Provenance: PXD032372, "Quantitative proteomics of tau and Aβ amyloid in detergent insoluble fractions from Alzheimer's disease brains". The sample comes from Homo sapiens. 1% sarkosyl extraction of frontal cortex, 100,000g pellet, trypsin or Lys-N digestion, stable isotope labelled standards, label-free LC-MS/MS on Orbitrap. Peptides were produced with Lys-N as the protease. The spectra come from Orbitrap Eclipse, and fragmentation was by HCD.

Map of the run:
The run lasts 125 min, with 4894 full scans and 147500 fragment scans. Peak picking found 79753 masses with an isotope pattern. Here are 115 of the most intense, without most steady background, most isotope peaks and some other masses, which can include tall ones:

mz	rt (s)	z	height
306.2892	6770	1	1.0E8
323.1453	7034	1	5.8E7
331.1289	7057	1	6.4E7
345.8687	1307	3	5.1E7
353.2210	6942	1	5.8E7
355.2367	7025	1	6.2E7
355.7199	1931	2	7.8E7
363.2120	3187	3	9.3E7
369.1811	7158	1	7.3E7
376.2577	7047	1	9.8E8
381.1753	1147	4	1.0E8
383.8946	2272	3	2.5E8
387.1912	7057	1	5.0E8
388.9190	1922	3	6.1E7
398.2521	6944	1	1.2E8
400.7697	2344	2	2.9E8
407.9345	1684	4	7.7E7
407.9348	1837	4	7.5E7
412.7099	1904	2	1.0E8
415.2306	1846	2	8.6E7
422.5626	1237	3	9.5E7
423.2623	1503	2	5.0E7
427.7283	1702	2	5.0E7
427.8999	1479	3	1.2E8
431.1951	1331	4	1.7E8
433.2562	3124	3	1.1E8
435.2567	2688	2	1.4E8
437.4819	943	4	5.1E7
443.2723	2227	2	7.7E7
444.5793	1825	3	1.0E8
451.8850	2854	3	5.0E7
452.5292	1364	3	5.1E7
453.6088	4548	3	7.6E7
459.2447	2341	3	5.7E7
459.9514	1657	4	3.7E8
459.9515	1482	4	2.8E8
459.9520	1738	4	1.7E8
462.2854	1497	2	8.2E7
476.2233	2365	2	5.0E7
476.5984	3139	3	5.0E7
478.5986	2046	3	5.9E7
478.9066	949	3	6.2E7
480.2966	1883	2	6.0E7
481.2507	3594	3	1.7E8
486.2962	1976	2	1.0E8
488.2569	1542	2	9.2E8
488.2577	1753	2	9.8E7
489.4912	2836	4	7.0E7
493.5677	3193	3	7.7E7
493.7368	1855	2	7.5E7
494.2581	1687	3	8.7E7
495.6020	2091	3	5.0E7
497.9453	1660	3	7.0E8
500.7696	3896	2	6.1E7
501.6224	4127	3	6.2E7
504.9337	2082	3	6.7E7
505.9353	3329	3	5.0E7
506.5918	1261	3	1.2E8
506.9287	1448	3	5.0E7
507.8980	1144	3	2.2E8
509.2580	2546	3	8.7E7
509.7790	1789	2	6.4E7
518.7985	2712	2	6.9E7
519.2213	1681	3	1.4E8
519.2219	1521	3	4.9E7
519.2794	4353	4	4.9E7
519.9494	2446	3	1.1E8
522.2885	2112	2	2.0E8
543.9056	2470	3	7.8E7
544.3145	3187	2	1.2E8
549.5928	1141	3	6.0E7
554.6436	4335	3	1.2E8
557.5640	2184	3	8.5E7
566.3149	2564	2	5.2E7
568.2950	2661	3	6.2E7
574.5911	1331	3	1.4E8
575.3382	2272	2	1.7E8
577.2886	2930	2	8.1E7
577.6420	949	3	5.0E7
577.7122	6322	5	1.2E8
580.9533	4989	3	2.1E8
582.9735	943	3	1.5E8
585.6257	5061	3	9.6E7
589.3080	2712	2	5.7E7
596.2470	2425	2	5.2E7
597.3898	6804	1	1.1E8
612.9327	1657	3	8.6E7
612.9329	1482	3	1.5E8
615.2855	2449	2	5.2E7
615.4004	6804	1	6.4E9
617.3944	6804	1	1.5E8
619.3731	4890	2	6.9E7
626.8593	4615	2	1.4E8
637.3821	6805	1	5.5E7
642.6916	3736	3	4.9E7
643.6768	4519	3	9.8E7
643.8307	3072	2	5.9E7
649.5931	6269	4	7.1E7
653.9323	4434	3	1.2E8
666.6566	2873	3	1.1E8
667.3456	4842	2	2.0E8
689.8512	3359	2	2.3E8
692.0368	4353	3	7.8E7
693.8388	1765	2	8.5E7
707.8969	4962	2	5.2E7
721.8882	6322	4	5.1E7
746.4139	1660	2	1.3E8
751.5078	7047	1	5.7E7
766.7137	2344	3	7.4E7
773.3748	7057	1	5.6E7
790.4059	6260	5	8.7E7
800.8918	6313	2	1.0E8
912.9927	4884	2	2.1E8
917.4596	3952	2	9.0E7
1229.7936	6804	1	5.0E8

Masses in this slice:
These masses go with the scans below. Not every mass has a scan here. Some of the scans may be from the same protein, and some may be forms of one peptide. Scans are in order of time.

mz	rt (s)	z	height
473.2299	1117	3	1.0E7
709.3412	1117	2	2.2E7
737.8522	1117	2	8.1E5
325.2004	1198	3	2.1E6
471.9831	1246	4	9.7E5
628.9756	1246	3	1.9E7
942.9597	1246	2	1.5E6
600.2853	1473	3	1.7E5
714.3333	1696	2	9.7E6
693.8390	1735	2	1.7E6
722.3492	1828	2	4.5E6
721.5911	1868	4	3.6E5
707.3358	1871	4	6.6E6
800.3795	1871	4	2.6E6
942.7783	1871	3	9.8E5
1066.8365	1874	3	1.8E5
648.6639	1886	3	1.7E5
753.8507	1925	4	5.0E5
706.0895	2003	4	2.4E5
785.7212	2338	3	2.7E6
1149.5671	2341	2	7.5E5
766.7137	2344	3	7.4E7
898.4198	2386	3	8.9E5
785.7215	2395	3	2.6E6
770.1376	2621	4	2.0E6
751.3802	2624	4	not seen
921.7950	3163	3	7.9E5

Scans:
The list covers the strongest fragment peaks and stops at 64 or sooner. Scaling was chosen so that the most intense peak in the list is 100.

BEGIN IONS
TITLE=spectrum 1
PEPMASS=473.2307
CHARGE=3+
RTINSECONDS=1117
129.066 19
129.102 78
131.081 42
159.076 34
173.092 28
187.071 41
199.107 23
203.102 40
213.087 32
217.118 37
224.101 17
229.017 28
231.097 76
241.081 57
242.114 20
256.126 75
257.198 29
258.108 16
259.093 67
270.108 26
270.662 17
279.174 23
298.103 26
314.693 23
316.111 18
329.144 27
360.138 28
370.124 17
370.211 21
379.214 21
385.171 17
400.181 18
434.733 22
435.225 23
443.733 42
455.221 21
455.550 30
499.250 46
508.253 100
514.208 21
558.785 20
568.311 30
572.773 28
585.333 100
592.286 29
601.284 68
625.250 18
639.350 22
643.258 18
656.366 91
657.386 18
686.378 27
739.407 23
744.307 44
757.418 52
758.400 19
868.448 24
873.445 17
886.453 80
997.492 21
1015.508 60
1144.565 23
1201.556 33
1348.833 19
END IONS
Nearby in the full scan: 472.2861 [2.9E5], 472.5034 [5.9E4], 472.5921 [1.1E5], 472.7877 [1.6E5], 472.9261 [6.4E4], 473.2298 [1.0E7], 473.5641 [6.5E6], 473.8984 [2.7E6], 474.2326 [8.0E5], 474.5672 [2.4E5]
Ions assigned: y2 +TP 217.118; b2 +KK 257.198; b2(2+) 129.102; b6 585.333; b7 +A 656.366; b8 +T 757.418; b8(2+) 379.214; b9 +E 886.453; b9(2+) 443.733; b10 +E 1015.508; b10(2+) 508.253; b11 +E 1144.565; b11(2+) 572.773; b12 +G 1201.556; b12(2+) 601.284; y2-18 199.107; y3-18 256.126; y4-18 385.171; y5-18 514.208; y6-18 643.258; y7-18 744.307; b6-17 568.311; b7-17 639.350; b8-18 739.407; b8-18(2+) 370.211; b9-18 868.448; b9-18(2+) 434.733; b9-17(2+) 435.225; b10-18 997.492; b10-18(2+) 499.250; b12-18(2+) 592.286; internal-GA 129.066; internal-GT-28 131.081; internal-GT 159.076; internal-AT 173.092; internal-EG 187.071; internal-TE-28 203.102; internal-TE-18 213.087; internal-TE 231.097; internal-EE-18 241.081; internal-AEG 258.108; internal-EE 259.093; internal-EEG-18 298.103; internal-EEG 316.111; internal-AEGA 329.144; internal-TEE 360.138
Best hit: KKAEGAATEEEGTP
Probability: 0.99
Source protein: Brain acid soluble protein 1 (BASP1, P80723)

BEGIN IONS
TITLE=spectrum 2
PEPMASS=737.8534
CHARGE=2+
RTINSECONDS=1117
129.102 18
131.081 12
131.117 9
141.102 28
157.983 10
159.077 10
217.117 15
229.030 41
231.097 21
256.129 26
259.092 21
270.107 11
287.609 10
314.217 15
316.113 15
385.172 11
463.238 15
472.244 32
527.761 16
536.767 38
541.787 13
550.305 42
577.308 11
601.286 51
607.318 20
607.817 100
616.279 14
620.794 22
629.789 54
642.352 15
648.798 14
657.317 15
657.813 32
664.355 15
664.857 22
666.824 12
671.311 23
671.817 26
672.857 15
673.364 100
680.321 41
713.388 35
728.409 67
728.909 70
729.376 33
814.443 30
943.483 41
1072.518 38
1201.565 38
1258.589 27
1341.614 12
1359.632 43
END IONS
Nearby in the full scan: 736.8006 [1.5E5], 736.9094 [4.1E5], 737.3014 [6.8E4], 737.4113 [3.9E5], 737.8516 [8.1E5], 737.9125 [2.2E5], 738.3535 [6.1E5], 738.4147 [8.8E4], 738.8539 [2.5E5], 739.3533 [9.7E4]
Ions assigned: y2 +TP 217.117; b2 +KK[+57.0215] 314.217; b6 642.352; b7 +A 713.388; b8 +T 814.443; b9 +E 943.483; b9(2+) 472.244; b10 +E 1072.518; b10(2+) 536.767; b11 +E 1201.565; b11(2+) 601.286; b12 +G 1258.589; b12(2+) 629.789; b13 +T 1359.632; b13(2+) 680.321; y3-18 256.129; y4-18 385.172; b9-18(2+) 463.238; b10-18(2+) 527.761; b12-18(2+) 620.794; b13-18 1341.614; b13-18(2+) 671.311; b13-17(2+) 671.817; internal-GT-28 131.081; internal-GT 159.077; internal-TE 231.097; internal-EE 259.092; internal-EEG 316.113
Best hit: KK[+57.0215]AEGAATEEEGTP
Probability: 0.45
Lower-ranked matches: KKAE[+57.0215]GAATEEEGTP (prob. 0.10); [+57.0215]-KKAEGAATEEEGTP (prob. 0.10)
Too few site-determining ions to place the modification firmly.
Source protein: Brain acid soluble protein 1 (BASP1, P80723), if the peptide is right

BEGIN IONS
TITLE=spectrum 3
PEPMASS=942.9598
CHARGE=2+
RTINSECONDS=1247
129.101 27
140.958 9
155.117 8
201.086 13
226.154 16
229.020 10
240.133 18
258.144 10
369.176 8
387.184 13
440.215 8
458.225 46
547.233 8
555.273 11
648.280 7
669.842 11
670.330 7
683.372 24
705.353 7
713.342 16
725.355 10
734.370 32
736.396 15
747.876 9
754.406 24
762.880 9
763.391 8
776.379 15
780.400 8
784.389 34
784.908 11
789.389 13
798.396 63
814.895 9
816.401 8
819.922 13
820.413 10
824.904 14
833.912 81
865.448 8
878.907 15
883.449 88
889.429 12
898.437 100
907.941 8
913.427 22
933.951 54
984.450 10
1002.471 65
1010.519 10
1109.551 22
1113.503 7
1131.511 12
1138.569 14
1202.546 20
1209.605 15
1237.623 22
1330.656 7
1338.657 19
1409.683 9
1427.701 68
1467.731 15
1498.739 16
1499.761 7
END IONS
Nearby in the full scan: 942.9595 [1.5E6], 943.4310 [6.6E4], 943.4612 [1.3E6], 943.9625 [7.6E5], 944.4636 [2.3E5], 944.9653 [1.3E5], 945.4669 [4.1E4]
Ions assigned: y6 547.233; y7 +T 648.280; y8 +K 776.379; y10 +PE 1002.471; y11 +E 1131.511; y12 +A 1202.546; y13 +K 1330.656; y14 +P 1427.701; y15 +A 1498.739; y17(2+) +EE 878.907; b2 +KE 258.144; b3 +E 387.184; b4 +A 458.225; b5 +P 555.273; b6 +K 683.372; b7 +A 754.406; b8 +E 883.449; b10 +PE 1109.551; b11 +K 1237.623; b12(2+) +T 669.842; b13 +E 1467.731; b13(2+) 734.370; b14(2+) +G 762.880; b15(2+) +A 798.396; b16(2+) +A 833.912; b17(2+) +E 898.437; y2-18 201.086; y10-18 984.450; y11-18 1113.503; y14-18 1409.683; y14-18(2+) 705.353; b2-18 240.133; b3-18 369.176; b4-18 440.215; b7-18 736.396; b8-18 865.448; b13-18(2+) 725.355; b15-18(2+) 789.389; b16-18(2+) 824.904; b17-18(2+) 889.429; p-18(2+) 933.951; internal-PK 226.154
Best hit: KEEAPKAEPEKTEGAAEA
Probability: 0.99
Source protein: Brain acid soluble protein 1 (BASP1, P80723)

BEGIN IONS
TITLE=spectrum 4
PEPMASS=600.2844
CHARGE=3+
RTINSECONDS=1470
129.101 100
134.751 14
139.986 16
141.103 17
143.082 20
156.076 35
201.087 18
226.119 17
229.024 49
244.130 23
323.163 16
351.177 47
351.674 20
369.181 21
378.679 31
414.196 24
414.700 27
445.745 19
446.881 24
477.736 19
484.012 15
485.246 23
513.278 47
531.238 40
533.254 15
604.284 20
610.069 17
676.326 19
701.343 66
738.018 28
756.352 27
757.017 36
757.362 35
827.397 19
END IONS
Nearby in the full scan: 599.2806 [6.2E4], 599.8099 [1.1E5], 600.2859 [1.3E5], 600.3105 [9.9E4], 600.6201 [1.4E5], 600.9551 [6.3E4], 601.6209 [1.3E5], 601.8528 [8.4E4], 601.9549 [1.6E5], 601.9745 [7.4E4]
Ions assigned: y5 533.254; y6 +A 604.284; y7 +P 701.343; y7(2+) 351.177; b4 531.238; b6 +PQ 756.352; b6(2+) 378.679; b7 +A 827.397; b7(2+) 414.196; y10-18(2+) 477.736
Best hit: KE[+57.0215]SEPQAAAEPAEAKEG
Probability: 0.15
Lower-ranked matches: KESE[+57.0215]PQAAAEPAEAKEG (prob. 0.15); [+57.0215]-KESEPQAAAEPAEAKEG (prob. 0.10)
Too few site-determining ions to place the modification firmly.
Source protein: Brain acid soluble protein 1 (BASP1, P80723), if the peptide is right

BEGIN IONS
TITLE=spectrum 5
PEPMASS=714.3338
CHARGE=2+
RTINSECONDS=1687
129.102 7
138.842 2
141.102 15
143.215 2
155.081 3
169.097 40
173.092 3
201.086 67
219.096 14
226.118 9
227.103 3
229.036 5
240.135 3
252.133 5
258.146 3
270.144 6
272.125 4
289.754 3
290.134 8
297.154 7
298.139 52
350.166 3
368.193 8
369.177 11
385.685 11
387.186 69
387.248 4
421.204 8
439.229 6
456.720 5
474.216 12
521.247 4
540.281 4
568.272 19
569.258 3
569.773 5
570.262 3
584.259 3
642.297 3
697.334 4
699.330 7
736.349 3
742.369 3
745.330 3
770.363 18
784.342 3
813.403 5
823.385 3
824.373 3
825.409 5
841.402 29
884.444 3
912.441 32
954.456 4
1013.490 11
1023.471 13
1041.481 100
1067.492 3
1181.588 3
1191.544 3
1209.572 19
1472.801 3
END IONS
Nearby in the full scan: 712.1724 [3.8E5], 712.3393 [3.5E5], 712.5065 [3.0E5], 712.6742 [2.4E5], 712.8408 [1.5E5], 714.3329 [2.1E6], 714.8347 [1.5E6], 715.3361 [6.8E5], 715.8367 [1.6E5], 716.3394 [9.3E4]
Ions assigned: y2 +EA 219.096; y3 +A 290.134; y4 +P 387.186; y10 954.456; b2 +KE 258.146; b4 +SE 474.216; b6 +PQ 699.330; b7 +A 770.363; b7(2+) 385.685; b8 +A 841.402; b8(2+) 421.204; b9 +A 912.441; b9(2+) 456.720; b10 +E 1041.481; b10(2+) 521.247; b11(2+) +P 569.773; b12 +A 1209.572; y2-18 201.086; y3-18 272.125; y4-18 369.177; y6-18 569.258; b2-18 240.135; b8-18 823.385; b8-17 824.373; b10-18 1023.471; b12-18 1191.544; a7 742.369; a8 813.403; a9 884.444; a10 1013.490; internal-PA-28 141.102; internal-PA 169.097; internal-PQ 226.118; internal-EP 227.103; internal-PQA 297.154; internal-AEP 298.139; internal-PQAA 368.193; internal-PQAAA 439.229; internal-PQAAAE 568.272
Best hit: KESEPQAAAEPAEA
Probability: 0.99
Source protein: Brain acid soluble protein 1 (BASP1, P80723)

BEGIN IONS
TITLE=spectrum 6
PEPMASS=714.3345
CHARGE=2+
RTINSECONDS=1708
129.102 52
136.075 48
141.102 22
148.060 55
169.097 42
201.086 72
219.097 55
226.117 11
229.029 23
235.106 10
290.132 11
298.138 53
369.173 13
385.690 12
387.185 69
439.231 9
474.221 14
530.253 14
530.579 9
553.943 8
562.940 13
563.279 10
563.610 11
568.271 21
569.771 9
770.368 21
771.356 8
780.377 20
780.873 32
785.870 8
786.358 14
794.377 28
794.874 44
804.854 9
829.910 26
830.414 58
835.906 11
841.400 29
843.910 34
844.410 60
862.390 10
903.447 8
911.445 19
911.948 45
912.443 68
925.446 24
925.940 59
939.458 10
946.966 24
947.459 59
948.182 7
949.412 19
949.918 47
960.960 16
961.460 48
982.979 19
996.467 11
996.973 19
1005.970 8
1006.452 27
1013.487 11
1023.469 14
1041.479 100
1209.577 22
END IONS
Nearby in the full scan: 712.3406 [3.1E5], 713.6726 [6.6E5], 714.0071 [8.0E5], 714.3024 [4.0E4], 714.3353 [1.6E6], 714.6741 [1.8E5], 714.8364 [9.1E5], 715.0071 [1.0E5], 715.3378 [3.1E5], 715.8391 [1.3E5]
Same precursor as scan 5 and at about the same time. Shared peaks include scan 5's b8, b9, b10, b11(2+), b12, y2, y3 and y4.
Ions assigned: y2 +EA 219.097; y3 +A 290.132; y4 +P 387.185; b4 474.221; b7 +PQA 770.368; b7(2+) 385.690; b8 +A 841.400; b9 +A 912.443; b10 +E 1041.479; b11(2+) +P 569.771; b12 +A 1209.577; y2-18 201.086; y4-18 369.173; b10-18 1023.469; a10 1013.487; internal-AEP 298.138; internal-PQAAA 439.231; internal-PQAAAE 568.271
Best hit: KESEPQAAAEPAEA
Probability: 0.99
Source protein: Brain acid soluble protein 1 (BASP1, P80723)

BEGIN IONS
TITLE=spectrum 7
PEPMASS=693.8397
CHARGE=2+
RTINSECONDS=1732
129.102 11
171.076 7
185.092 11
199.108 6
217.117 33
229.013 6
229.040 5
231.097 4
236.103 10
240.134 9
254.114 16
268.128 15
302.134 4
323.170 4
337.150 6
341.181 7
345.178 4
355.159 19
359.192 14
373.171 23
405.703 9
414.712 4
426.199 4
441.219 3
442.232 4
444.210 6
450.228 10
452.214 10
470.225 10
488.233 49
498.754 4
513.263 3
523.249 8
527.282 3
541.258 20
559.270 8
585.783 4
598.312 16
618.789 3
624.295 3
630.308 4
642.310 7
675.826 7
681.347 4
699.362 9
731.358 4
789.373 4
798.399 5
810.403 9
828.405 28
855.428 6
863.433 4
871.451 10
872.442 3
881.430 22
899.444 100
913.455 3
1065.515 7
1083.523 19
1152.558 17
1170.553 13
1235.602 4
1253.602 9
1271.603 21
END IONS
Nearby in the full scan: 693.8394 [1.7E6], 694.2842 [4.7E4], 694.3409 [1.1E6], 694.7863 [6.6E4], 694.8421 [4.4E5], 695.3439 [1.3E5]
Ions assigned: y2 +TP 217.117; y5 +PSS 488.233; y6 +A 559.270; b3 +KET 359.192; b5 +PA 527.282; b6 +A 598.312; b7 +T 699.362; b8 +E 828.405; b8(2+) 414.712; b9 +A 899.444; b9(2+) 450.228; b10(2+) +P 498.754; b11 +S 1083.523; b12 +S 1170.553; b12(2+) 585.783; b13 +T 1271.603; y2-18 199.108; y4-18 373.171; y5-18 470.225; y6-18 541.258; b2-18 240.134; b3-18 341.181; b7-18 681.347; b8-18 810.403; b8-18(2+) 405.703; b9-18 881.430; b9-18(2+) 441.219; b11-18 1065.515; b12-18 1152.558; b13-18 1253.602; a9 871.451; internal-PS 185.092; internal-ET 231.097; internal-ATE 302.134
Best hit: KETPAATEAPSSTP
Probability: 0.99
Source protein: Brain acid soluble protein 1 (BASP1, P80723)

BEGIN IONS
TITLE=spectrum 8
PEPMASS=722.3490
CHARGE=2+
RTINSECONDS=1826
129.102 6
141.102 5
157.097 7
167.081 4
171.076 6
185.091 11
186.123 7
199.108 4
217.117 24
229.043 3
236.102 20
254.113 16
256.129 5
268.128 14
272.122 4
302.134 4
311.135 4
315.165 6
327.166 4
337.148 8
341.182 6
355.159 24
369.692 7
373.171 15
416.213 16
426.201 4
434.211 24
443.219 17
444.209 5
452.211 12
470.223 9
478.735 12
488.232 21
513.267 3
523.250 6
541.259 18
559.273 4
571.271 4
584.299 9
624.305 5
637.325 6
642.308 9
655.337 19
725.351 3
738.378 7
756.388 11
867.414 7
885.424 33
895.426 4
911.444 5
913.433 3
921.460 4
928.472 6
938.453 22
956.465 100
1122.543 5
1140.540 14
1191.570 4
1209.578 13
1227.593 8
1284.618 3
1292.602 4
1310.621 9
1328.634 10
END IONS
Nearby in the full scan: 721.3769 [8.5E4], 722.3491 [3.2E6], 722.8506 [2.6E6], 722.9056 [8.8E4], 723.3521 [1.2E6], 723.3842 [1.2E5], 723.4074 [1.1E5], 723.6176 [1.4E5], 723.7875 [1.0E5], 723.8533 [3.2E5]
Ions assigned: y2 +TP 217.117; y5 +PSS 488.232; y6 +A 559.273; b2 +K[+57.0215]E 315.165; b3 +T 416.213; b4 +P 513.267; b5 +A 584.299; b6 +A 655.337; b7 +T 756.388; b8 +E 885.424; b8(2+) 443.219; b9 +A 956.465; b9(2+) 478.735; b11 +PS 1140.540; b12 +S 1227.593; b13 +T 1328.634; y2-18 199.108; y4-18 373.171; y5-18 470.223; y6-18 541.259; y10-18 913.433; b6-18 637.325; b7-18 738.378; b7-18(2+) 369.692; b8-18 867.414; b8-18(2+) 434.211; b9-18 938.453; b11-18 1122.543; b12-18 1209.578; b13-18 1310.621; a9 928.472; internal-PS-28 157.097; internal-PS-18 167.081; internal-PS 185.091; internal-PSS-18 254.113; internal-APS 256.129; internal-PSS 272.122; internal-ATE 302.134; internal-TPAA 341.182
Best hit: K[+57.0215]ETPAATEAPSSTP
Probability: 0.50
Lower-ranked matches: KE[+57.0215]TPAATEAPSSTP (prob. 0.30); [+57.0215]-KETPAATEAPSSTP (prob. 0.10)
Too few site-determining ions to place the modification firmly.
Source protein: Brain acid soluble protein 1 (BASP1, P80723)

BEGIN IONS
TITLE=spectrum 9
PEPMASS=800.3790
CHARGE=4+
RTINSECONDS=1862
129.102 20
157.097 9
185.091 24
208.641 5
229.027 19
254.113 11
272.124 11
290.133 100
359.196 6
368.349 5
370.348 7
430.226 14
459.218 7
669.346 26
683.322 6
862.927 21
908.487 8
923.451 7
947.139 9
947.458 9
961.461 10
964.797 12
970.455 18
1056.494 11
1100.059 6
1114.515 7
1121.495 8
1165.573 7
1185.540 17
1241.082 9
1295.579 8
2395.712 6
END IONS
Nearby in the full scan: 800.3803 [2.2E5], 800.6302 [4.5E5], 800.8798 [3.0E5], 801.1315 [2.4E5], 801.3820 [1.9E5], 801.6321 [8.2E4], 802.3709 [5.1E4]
Ions assigned: y3 +PSS 290.133; y31(3+) 947.458; b3 +KTE 359.196; b4 +A 430.226; b7 +PAA 669.346; b10 +PAA 908.487; b12 +QE 1165.573; b18(2+) 862.927; b31(3+) 970.455; y3-18 272.124; internal-PS-28 157.097; internal-PS 185.091
Best hit: KTEAPAAPAAQETKSDGAPASDSKPGSSEAAPSS
Probability: 0.60
Source protein: Brain acid soluble protein 1 (BASP1, P80723), if the peptide is right

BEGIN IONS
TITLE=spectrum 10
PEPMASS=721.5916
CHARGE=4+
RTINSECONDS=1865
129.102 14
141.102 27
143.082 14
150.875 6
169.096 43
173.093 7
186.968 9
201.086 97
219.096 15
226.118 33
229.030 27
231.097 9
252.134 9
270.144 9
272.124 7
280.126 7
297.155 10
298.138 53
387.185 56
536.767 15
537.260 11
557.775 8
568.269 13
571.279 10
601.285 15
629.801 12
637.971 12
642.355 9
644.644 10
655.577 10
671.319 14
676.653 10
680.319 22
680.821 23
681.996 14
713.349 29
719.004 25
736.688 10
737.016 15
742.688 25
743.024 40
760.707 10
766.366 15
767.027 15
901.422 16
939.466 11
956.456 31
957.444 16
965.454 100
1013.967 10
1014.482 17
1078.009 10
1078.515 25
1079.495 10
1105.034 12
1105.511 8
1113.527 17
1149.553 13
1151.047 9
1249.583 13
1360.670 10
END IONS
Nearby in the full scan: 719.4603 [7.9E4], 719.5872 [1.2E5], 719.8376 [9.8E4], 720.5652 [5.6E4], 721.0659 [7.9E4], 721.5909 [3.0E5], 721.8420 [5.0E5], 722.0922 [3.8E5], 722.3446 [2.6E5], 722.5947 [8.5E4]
Ions assigned: y2 +EA 219.096; y4 +PA 387.185; b6 642.355; b10(2+) 536.767; b11(2+) +E 601.285; b12(2+) +G 629.801; b13(2+) +T 680.319; b18(2+) 965.454; b19(2+) +P 1013.967; b20(2+) +Q 1078.009; b20(3+) 719.004; b21(2+) +A 1113.527; b21(3+) 742.688; b22(3+) +A 766.366; y2-18 201.086; y3-18 272.124; b13-18(2+) 671.319; b18-18(2+) 956.456; internal-PA-28 141.102; internal-AA 143.082; internal-PA 169.096; internal-AT 173.093; internal-PQ 226.118; internal-TE 231.097; internal-AEP-18 280.126; internal-PQA 297.155; internal-AEP 298.138; internal-PQAAAE 568.269; b13(2+)+i 680.821; b21(3+)+i 743.024; b20(2+)+i 1078.515
Best hit: KK[+57.0215]AEGAATEEEGTPKESEPQAAAEPAEA
Probability: 0.15
Lower-ranked matches: KKAE[+57.0215]GAATEEEGTPKESEPQAAAEPAEA (prob. 0.15)
Too few site-determining ions to place the modification firmly.
Source protein: Brain acid soluble protein 1 (BASP1, P80723), if the peptide is right

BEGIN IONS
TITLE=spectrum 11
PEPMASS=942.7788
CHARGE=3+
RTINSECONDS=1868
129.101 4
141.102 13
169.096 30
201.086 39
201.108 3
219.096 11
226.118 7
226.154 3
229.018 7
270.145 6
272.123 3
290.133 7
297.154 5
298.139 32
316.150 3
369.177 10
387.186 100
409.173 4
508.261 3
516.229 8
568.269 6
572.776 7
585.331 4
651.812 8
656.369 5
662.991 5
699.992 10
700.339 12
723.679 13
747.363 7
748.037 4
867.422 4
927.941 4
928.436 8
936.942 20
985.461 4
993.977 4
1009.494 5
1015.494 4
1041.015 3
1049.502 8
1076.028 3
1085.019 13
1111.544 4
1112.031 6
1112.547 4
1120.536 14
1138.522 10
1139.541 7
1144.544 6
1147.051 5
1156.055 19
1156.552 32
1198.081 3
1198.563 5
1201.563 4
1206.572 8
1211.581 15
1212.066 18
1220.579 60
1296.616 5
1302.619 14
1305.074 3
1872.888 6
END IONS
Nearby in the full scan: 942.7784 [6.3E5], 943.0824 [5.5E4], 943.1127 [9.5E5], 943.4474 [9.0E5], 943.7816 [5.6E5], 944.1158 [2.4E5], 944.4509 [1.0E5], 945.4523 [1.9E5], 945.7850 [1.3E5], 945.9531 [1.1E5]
Against scan 6, this peptide measures about 1398.66 Da heavier. Recurring here: that scan's y2, y3 and y4. Shifted by that mass, divided by the ion's charge: that scan's b4 to 1872.888 (b18 here), b7(2+) to 1085.019 (b21(2+) here).
Ions assigned: y2 +EA 219.096; y3 +A 290.133; y4 +P 387.186; y5 +E 516.229; b2(2+) +KK 129.101; b6 585.331; b7 +A 656.369; b10 +TEE 1015.494; b10(2+) 508.261; b11 +E 1144.544; b11(2+) 572.776; b12 +G 1201.563; b13 +T 1302.619; b13(2+) 651.812; b14(2+) +P 700.339; b18 1872.888; b18(2+) 936.942; b19(2+) +P 985.461; b20(2+) +Q 1049.502; b21(2+) +A 1085.019; b22(2+) +A 1120.536; b23(2+) +A 1156.055; b24(2+) +E 1220.579; y2-18 201.086; y3-18 272.123; y4-18 369.177; b18-18(2+) 927.941; b18-17(2+) 928.436; b21-18(2+) 1076.028; b22-18(2+) 1111.544; b22-17(2+) 1112.031; b23-18(2+) 1147.051; b24-18(2+) 1211.581; b24-17(2+) 1212.066; internal-PA-28 141.102; internal-PA 169.096; internal-PQ 226.118; internal-PK 226.154; internal-PQA 297.154; internal-AEP 298.139; internal-PQAAAE 568.269; b23(2+)+i 1156.552
Best hit: KKAEGAATEEEGTPKESEPQAAAEPAEA
Probability: 0.99
Source protein: Brain acid soluble protein 1 (BASP1, P80723)

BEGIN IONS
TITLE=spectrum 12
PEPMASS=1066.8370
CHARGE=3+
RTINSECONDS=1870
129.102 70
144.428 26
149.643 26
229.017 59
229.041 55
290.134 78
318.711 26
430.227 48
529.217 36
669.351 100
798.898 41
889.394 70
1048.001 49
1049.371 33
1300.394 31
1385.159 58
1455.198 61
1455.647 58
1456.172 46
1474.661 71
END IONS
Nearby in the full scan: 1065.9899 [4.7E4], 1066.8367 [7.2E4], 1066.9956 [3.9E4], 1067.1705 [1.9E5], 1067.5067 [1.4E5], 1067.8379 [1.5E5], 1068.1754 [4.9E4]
Ions assigned: y3 +PSS 290.134; y10 889.394; y16 1474.661; y30(2+) 1385.159; b4 430.227; b7 +PAA 669.351; b16(2+) 798.898; b22(2+) 1048.001; b31(2+) 1455.198
Best hit: KTEAPAAPAAQETKSDGAPASDSKPGSSEAAPSS
Probability: 0.60
Source protein: Brain acid soluble protein 1 (BASP1, P80723), if the peptide is right

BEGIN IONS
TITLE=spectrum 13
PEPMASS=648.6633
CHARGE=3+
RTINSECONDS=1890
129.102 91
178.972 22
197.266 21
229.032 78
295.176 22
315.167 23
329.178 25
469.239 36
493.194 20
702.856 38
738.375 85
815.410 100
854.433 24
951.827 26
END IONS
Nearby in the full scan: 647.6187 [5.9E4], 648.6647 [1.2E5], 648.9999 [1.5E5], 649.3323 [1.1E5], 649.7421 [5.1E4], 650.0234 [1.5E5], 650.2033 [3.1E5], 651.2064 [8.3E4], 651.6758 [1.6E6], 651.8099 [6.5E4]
Ions assigned: y4 315.167; y6 +PG 469.239; b3 +KAE 329.178; b13(2+) 702.856; b14(2+) +A 738.375; b16(2+) +PG 815.410
Best hit: KAEPPKAPEQEQAAPGPAAG
Probability: 0.60
Source protein: Brain acid soluble protein 1 (BASP1, P80723), if the peptide is right

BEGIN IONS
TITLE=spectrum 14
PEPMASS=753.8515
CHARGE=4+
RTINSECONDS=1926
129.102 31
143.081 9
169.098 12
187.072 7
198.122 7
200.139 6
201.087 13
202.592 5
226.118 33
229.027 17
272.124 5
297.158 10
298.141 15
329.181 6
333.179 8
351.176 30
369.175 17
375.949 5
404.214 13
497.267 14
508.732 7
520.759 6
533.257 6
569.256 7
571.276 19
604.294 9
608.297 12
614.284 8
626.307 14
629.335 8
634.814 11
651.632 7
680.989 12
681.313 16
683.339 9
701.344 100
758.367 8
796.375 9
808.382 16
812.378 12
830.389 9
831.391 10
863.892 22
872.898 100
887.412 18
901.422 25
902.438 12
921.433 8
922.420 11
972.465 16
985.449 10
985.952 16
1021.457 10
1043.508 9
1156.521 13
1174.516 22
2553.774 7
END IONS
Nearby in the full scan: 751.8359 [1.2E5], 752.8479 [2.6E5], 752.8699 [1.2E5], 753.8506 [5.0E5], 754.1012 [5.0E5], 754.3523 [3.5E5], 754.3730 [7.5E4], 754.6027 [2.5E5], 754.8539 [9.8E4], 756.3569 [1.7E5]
Ions assigned: y3 +KEG 333.179; y4 +A 404.214; y5 +E 533.257; y6 +A 604.294; y7 +P 701.344; y7(2+) 351.176; y8 +E 830.389; y9 +A 901.422; y10 +A 972.465; y11 +A 1043.508; y13(2+) +PQ 634.814; b2 +KA 200.139; b3 +E 329.181; b7 629.335; b8 +E 758.367; b9 +E 887.412; b10(2+) +E 508.732; b12 +GT 1174.516; b16(2+) 808.382; b17(2+) +E 872.898; b18(2+) +P 921.433; b19(2+) +Q 985.449; b20(3+) +A 680.989; b23(2+) +AAE 1156.521; y2-18 187.072; y7-18 683.339; y8-18 812.378; y13-17(2+) 626.307; b4-17 369.175; b17-18(2+) 863.892; internal-AA 143.081; internal-PA 169.098; internal-PQ-28 198.122; internal-AE 201.087; internal-PQ 226.118; internal-AAE 272.124; internal-PQA 297.158; internal-AEP 298.141; internal-PKESE 571.276; b19(2+)+i 985.952
Best hit: KAEGAATEEEGTPKESEPQAAAEPAEAKEG
Probability: 0.99
Source protein: Brain acid soluble protein 1 (BASP1, P80723)

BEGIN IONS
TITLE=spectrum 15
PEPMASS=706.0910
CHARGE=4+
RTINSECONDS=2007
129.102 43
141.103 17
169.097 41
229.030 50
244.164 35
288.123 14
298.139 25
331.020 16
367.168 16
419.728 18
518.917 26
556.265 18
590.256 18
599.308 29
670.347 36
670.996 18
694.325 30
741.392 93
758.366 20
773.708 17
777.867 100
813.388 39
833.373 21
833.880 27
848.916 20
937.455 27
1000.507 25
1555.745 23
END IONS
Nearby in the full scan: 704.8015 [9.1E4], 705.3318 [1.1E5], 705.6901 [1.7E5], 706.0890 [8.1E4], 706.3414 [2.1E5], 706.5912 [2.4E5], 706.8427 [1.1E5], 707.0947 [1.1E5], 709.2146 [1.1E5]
Ions assigned: y2 +PK 244.164; y9 1000.507; y15(2+) 777.867; y15(3+) 518.917; y16(2+) +A 813.388; y17(2+) +A 848.916; y21(3+) 694.325; b6 599.308; b7 +A 670.347; b8 +A 741.392; b9(2+) +P 419.728; y1-18 129.102; y10-18(2+) 556.265; internal-AP-28 141.103; internal-AP 169.097; internal-PAE 298.139
Best hit: KAAE[+57.0215]AAAAPAESAAPAAGEEPSKEEGEPK
Probability: 0.25
Lower-ranked matches: [+57.0215]-KAAEAAAAPAESAAPAAGEEPSKEEGEPK (prob. 0.05)
Too few site-determining ions to place the modification firmly.
Source protein: Brain acid soluble protein 1 (BASP1, P80723), if the peptide is right

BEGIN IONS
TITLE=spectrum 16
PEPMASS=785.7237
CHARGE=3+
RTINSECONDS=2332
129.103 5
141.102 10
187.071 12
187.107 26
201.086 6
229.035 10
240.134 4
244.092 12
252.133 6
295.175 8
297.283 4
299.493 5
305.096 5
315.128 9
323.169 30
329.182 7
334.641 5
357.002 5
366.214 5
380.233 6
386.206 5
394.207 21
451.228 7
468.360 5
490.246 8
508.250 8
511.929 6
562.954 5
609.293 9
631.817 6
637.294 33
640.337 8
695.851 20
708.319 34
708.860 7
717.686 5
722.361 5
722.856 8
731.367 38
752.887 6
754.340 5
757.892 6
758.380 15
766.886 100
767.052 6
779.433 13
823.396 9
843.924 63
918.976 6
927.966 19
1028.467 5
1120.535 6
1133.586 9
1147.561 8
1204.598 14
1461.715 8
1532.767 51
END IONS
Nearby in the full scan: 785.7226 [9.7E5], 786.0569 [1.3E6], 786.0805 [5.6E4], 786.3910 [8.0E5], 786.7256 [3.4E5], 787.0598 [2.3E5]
Ions assigned: y2 +AP 187.107; y10 823.396; b3 +KAE 329.182; b7 779.433; b10 +PEQ 1133.586; b11(2+) +E 631.817; b12(2+) +Q 695.851; b13 +A 1461.715; b13(2+) 731.367; b14 +A 1532.767; b14(2+) 766.886; b16(2+) +PG 843.924; b18(2+) +PA 927.966; b23(2+) 1120.535; y9-18 708.319; b13-18(2+) 722.361; b13-17(2+) 722.856; b14-18(2+) 757.892; b14-17(2+) 758.380; b18-18(2+) 918.976; internal-GE 187.071; internal-AE 201.086; internal-AAP 240.134; internal-GGE 244.092; internal-PGP 252.133; internal-AGGE 315.128; internal-APGP 323.169; internal-PGPAA 394.207; internal-PGPAAG 451.228
Best hit: KAEPPK[+57.0215]APEQEQAAPGPAAGGEAP
Probability: 0.15
Lower-ranked matches: [+57.0215]-KAEPPKAPEQEQAAPGPAAGGEAP (prob. 0.10); KAE[+57.0215]PPKAPEQEQAAPGPAAGGEAP (prob. 0.05)
Too few site-determining ions to place the modification firmly.
Source protein: Brain acid soluble protein 1 (BASP1, P80723), if the peptide is right

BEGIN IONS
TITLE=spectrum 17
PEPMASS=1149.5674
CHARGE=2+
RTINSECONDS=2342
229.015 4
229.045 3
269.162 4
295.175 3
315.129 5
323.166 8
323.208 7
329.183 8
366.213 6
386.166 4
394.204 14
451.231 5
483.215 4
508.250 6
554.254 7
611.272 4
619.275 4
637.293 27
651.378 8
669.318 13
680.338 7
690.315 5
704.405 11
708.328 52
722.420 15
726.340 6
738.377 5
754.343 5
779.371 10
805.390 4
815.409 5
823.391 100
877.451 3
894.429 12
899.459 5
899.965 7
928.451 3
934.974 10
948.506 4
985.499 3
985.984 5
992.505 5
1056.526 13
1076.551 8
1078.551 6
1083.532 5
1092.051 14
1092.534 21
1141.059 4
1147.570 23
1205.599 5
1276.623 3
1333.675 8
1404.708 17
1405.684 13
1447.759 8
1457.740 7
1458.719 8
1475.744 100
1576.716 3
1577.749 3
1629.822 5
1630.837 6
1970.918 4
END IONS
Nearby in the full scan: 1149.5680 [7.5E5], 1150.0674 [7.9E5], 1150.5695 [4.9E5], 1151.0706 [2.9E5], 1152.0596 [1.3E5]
Ions assigned: y8 669.318; y9 +G 726.340; y10 +P 823.391; y11 +A 894.429; y17 1576.716; b3 +KAE 329.183; b6 +PPK 651.378; b7 +A 722.420; b9 +PE 948.506; b11 +QE 1205.599; b12 +Q 1333.675; b13 +A 1404.708; b14 +A 1475.744; b14(2+) 738.377; b16 +PG 1629.822; b16(2+) 815.409; b18(2+) +PA 899.459; b19(2+) +A 934.974; b22(2+) +GGE 1056.526; b23(2+) +A 1092.051; y6-18 483.215; y7-18 554.254; y9-18 708.328; y10-18 805.390; y20-17(2+) 928.451; b7-18 704.405; b14-18 1457.740; b14-17 1458.719; b23-17(2+) 1083.532; a14 1447.759; p-17(2+) 1141.059; internal-AGGE 315.129; internal-PPK 323.208; internal-QEQ 386.166; internal-PGPAA 394.204; internal-PGPAAG 451.231; b18(2+)+i 899.965; b16+i 1630.837
Best hit: KAEPPKAPEQEQAAPGPAAGGEAP
Probability: 0.99
Source protein: Brain acid soluble protein 1 (BASP1, P80723)

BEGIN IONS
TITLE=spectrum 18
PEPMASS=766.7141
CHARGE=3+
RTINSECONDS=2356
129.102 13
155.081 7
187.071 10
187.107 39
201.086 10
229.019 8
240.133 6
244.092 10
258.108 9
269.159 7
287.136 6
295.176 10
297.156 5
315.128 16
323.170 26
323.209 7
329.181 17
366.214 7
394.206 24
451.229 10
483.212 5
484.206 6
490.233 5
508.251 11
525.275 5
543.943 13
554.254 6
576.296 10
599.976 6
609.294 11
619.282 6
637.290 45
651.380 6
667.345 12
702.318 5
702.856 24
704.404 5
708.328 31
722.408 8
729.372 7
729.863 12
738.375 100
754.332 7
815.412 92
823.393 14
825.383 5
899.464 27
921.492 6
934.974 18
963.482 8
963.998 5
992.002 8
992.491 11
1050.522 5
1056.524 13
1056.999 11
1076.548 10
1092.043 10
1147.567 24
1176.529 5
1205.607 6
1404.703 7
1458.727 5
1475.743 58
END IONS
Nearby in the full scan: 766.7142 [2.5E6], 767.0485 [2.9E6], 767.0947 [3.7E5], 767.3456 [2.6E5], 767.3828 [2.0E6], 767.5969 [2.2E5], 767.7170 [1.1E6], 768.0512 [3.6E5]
Same neutral mass as scan 17, in a different charge state and at about the same time. The peaks in common include scan 17's b14, b14(2+), b16(2+), b18(2+), b19(2+), b22(2+), b23(2+) and y10.
Ions assigned: y2 +AP 187.107; y10 823.393; b3 +KAE 329.181; b6 +PPK 651.380; b7 +A 722.408; b11 1205.607; b12(2+) +Q 667.345; b13 +A 1404.703; b13(2+) 702.856; b14 +A 1475.743; b14(2+) 738.375; b16(2+) +PG 815.412; b18(2+) +PA 899.464; b19(2+) +A 934.974; b20(2+) +G 963.482; b21(2+) +G 992.002; b22(2+) +E 1056.524; b23(2+) +A 1092.043; y6-18 483.212; y7-18 554.254; y9-18 708.328; b7-18 704.404; b14-17 1458.727; b14-18(2+) 729.372; b14-17(2+) 729.863; internal-PG 155.081; internal-GE 187.071; internal-AE 201.086; internal-AAP 240.133; internal-GGE 244.092; internal-EQ 258.108; internal-AAPG 297.156; internal-AGGE 315.128; internal-APGP 323.170; internal-PPK 323.209; internal-PGPAA 394.206; internal-PGPAAG 451.229; internal-PEQE 484.206
Best hit: KAEPPKAPEQEQAAPGPAAGGEAP
Probability: 0.99
Source protein: Brain acid soluble protein 1 (BASP1, P80723)

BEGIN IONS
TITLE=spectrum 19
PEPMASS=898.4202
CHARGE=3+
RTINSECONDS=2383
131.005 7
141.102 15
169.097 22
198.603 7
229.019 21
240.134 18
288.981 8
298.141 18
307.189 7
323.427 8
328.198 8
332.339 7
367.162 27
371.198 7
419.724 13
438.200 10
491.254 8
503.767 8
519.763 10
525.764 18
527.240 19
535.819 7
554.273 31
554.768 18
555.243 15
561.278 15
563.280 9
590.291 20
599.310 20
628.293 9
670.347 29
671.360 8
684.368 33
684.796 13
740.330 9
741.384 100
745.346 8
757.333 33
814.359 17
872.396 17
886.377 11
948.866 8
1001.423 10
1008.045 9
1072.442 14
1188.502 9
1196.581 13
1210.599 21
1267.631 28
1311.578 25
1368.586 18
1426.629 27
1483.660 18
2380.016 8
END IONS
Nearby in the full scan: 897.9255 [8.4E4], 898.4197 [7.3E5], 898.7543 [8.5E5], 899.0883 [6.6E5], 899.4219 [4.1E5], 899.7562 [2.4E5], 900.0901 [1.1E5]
Ions assigned: y8 872.396; y9 +E 1001.423; y14 1426.629; b3 +[+57.0215]-KAA 328.198; b6 +EAA 599.310; b7 +A 670.347; b8 +A 741.384; b8(2+) 371.198; b9(2+) +P 419.724; b11(2+) +AE 519.763; b12(2+) +S 563.280; b13 +A 1196.581; b14 +A 1267.631; y7-18 757.333; y13-18 1311.578; y15-18(2+) 740.330; b2-17 240.134; b12-18(2+) 554.273; b12-17(2+) 554.768; b13-17(2+) 590.291; internal-AP-28 141.102; internal-AP 169.097; internal-PAE 298.141; internal-PAESAA 527.240; internal-PAAGEE 555.243; internal-PSKEEG 628.293
Best hit: [+57.0215]-KAAEAAAAPAESAAPAAGEEPSKEEGEP
Probability: 0.40
Source protein: Brain acid soluble protein 1 (BASP1, P80723), if the peptide is right

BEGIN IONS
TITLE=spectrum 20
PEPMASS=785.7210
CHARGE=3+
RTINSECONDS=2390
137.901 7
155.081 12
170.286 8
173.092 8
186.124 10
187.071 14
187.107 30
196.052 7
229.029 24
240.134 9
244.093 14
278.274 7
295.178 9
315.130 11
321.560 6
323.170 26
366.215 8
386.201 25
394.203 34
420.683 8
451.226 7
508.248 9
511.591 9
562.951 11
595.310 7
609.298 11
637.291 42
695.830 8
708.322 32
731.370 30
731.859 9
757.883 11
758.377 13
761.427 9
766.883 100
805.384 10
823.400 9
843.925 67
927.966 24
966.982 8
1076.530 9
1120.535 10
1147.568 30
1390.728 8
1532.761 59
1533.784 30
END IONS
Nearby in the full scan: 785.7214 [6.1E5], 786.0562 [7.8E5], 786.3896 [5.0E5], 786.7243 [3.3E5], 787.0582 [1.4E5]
Ions assigned: y2 +AP 187.107; y10 823.400; b1 +[+57.0215]-K 186.124; b3 +AE 386.201; b13(2+) 731.370; b14 +A 1532.761; b14(2+) 766.883; b16(2+) +PG 843.925; b18(2+) +PA 927.966; b23(2+) 1120.535; y9-18 708.322; y10-18 805.384; b2-17 240.134; b7-18 761.427; b14-18(2+) 757.883; b14-17(2+) 758.377; b22-17(2+) 1076.530; internal-PG 155.081; internal-GE 187.071; internal-GGE 244.093; internal-AGGE 315.130; internal-APGP 323.170; internal-PGPAAG 451.226
Best hit: [+57.0215]-KAEPPKAPEQEQAAPGPAAGGEAP
Probability: 0.25
Lower-ranked matches: K[+57.0215]AEPPKAPEQEQAAPGPAAGGEAP (prob. 0.10)
Too few site-determining ions to place the modification firmly.
Source protein: Brain acid soluble protein 1 (BASP1, P80723), if the peptide is right

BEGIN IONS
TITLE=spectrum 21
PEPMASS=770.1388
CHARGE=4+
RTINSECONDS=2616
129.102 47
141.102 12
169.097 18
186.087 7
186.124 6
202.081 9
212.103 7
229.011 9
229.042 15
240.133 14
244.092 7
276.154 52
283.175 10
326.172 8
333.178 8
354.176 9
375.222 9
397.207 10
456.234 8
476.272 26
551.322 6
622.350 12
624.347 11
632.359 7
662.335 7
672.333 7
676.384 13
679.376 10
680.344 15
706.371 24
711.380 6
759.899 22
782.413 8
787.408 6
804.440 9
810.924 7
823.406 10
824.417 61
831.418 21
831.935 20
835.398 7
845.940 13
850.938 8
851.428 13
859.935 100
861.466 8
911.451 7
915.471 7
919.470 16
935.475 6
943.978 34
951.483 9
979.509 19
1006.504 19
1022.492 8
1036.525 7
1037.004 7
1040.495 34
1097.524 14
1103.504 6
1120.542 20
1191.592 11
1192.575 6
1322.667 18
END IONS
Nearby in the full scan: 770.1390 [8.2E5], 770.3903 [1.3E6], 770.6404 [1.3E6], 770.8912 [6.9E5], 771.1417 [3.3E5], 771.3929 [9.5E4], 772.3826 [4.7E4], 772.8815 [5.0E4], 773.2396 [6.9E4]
Ions assigned: y2 +KE 276.154; y3 +V 375.222; y4 +T 476.272; y6 +TV 676.384; y7 +Q 804.440; y8 +D 919.470; y9 +S 1006.504; y10 +N 1120.542; y11 +A 1191.592; y13(2+) +PA 680.344; b7 624.347; b8 +S 711.380; b9 +A 782.413; b10 +E 911.451; b10(2+) 456.234; b11 +E 1040.495; b13 +PK[+57.0215] 1322.667; b15(2+) +PV 759.899; b16(2+) +E 824.417; b17(2+) +A 859.935; b19(2+) +PA 943.978; b20(2+) +A 979.509; b21(2+) +N 1036.525; y7-17 787.408; y10-17 1103.504; b11-18 1022.492; b17-18(2+) 850.938; b17-17(2+) 851.428; b19-17(2+) 935.475; b24-18(2+) 1192.575; internal-PA-28 141.102; internal-PA 169.097; internal-QG 186.087; internal-NS 202.081; internal-PAA 240.133; internal-DQ 244.092; internal-PK[+57.0215] 283.175; internal-PVE 326.172; internal-AQGP 354.176; internal-PVEA 397.207; internal-PK[+57.0215]PVEA 679.376
Best hit: KAQGPAASAEEPK[+57.0215]PVEAPAANSDQTVTVKE
Probability: 0.60
Lower-ranked matches: KAQGPAASAEE[+57.0215]PKPVEAPAANSDQTVTVKE (prob. 0.10)
Too few site-determining ions to place the modification firmly.
Source protein: Brain acid soluble protein 1 (BASP1, P80723), if the peptide is right

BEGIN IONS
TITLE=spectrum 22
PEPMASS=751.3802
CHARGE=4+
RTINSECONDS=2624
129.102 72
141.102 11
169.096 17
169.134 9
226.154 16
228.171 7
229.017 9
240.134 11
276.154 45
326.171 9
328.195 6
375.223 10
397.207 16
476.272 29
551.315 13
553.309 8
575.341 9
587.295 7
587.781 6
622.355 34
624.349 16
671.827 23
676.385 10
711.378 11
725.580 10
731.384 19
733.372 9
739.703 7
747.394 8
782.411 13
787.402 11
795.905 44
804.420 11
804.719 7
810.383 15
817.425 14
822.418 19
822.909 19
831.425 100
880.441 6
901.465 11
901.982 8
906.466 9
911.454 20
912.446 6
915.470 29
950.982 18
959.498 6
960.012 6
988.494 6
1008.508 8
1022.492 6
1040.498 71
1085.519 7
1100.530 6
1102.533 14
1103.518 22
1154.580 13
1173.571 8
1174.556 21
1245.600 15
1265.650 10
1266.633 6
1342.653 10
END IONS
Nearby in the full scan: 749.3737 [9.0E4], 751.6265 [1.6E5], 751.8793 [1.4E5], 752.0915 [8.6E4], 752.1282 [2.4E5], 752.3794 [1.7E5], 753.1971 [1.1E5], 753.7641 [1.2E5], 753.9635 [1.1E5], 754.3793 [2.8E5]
Ions assigned: y2 +KE 276.154; y3 +V 375.223; y4 +T 476.272; y5 +V 575.341; y6 +T 676.385; y8 +D[-18.0106]Q 901.465; y9 +S 988.494; y10 +N 1102.533; y11 +A 1173.571; y11(2+) 587.295; b3 +KAQ 328.195; b6 +GPA 553.309; b7 +A 624.349; b8 +S 711.378; b9 +A 782.411; b10 +E 911.454; b11 +E 1040.498; b13 +PK 1265.650; b15(2+) +PV 731.384; b16(2+) +E 795.905; b17(2+) +A 831.425; b19(2+) +PA 915.470; b20(2+) +A 950.982; y10-17 1085.519; b11-18 1022.492; b16-17(2+) 787.402; b17-18(2+) 822.418; b17-17(2+) 822.909; b19-18(2+) 906.466; internal-PA-28 141.102; internal-PA 169.096; internal-PK 226.154; internal-VK 228.171; internal-PAA 240.134; internal-PVE 326.171; internal-PVEA 397.207; internal-PKPVE 551.315; internal-PKPVEA 622.355
Best hit: KAQGPAASAEEPKPVEAPAANSD[-18.0106]QTVTVKE
Probability: 0.85
Source protein: Brain acid soluble protein 1 (BASP1, P80723)

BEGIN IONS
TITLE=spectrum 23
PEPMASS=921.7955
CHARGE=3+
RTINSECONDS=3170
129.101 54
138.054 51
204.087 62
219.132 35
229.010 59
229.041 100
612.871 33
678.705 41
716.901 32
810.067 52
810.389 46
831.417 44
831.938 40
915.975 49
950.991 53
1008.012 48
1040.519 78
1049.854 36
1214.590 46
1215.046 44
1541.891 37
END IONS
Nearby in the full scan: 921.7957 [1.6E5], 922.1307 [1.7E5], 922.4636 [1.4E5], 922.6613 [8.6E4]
Relative to scan 22, this peptide measures about 239.13 Da lighter. The peaks in common include that scan's b11, b17(2+) and b20(2+).
Ions assigned: y2 +TV 219.132; b11 1040.519; b17(2+) 831.417; b20(2+) +PAA 950.991; b21(2+) +N 1008.012; b25-18(2+) 1214.590
Best hit: KAQGPAASAEEPKPVEAPAANSDQTVTV
Probability: 0.60
Source protein: Brain acid soluble protein 1 (BASP1, P80723), if the peptide is right

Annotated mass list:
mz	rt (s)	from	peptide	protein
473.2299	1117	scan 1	KKAEGAATEEEGTP	BASP1
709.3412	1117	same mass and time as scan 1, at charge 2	KKAEGAATEEEGTP	BASP1
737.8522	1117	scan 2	KK[+57.0215]AEGAATEEEGTP (only a guess)	BASP1, if the peptide is right
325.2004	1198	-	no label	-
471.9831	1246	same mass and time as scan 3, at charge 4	KEEAPKAEPEKTEGAAEA	BASP1
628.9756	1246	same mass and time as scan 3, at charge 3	KEEAPKAEPEKTEGAAEA	BASP1
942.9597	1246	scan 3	KEEAPKAEPEKTEGAAEA	BASP1
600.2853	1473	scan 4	KE[+57.0215]SEPQAAAEPAEAKEG (only a guess)	BASP1, if the peptide is right
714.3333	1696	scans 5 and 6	KESEPQAAAEPAEA	BASP1
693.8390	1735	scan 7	KETPAATEAPSSTP	BASP1
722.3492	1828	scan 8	K[+57.0215]ETPAATEAPSSTP (site uncertain)	BASP1
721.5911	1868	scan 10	KK[+57.0215]AEGAATEEEGTPKESEPQAAAEPAEA (only a guess)	BASP1, if the peptide is right
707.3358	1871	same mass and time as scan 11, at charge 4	KKAEGAATEEEGTPKESEPQAAAEPAEA	BASP1
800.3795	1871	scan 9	KTEAPAAPAAQETKSDGAPASDSKPGSSEAAPSS (uncertain)	BASP1, if the peptide is right
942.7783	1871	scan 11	KKAEGAATEEEGTPKESEPQAAAEPAEA	BASP1
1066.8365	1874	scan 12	KTEAPAAPAAQETKSDGAPASDSKPGSSEAAPSS (uncertain)	BASP1, if the peptide is right
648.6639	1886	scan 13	KAEPPKAPEQEQAAPGPAAG (uncertain)	BASP1, if the peptide is right
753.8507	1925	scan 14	KAEGAATEEEGTPKESEPQAAAEPAEAKEG	BASP1
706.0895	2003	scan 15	KAAE[+57.0215]AAAAPAESAAPAAGEEPSKEEGEPK (only a guess)	BASP1, if the peptide is right
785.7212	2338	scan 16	KAEPPK[+57.0215]APEQEQAAPGPAAGGEAP (only a guess)	BASP1, if the peptide is right
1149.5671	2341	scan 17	KAEPPKAPEQEQAAPGPAAGGEAP	BASP1
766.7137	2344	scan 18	KAEPPKAPEQEQAAPGPAAGGEAP	BASP1
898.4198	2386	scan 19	[+57.0215]-KAAEAAAAPAESAAPAAGEEPSKEEGEP (only a guess)	BASP1, if the peptide is right
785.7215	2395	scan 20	[+57.0215]-KAEPPKAPEQEQAAPGPAAGGEAP (only a guess)	BASP1, if the peptide is right
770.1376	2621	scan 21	KAQGPAASAEEPK[+57.0215]PVEAPAANSDQTVTVKE (uncertain)	BASP1, if the peptide is right
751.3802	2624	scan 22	KAQGPAASAEEPKPVEAPAANSD[-18.0106]QTVTVKE	BASP1
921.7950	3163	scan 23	KAQGPAASAEEPKPVEAPAANSDQTVTV (uncertain)	BASP1, if the peptide is right

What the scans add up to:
- Scans 1, 3, 5, 6, 7, 8, 11, 14, 17, 18 and 22: 8 peptides of Brain acid soluble protein 1 (BASP1, P80723). These scans cover residues 24-54, 79-120 and 184-227 of its 227 residues. Scans 2, 4, 9, 10, 12, 13, 15, 16, 19, 20, 21 and 23 may belong here too.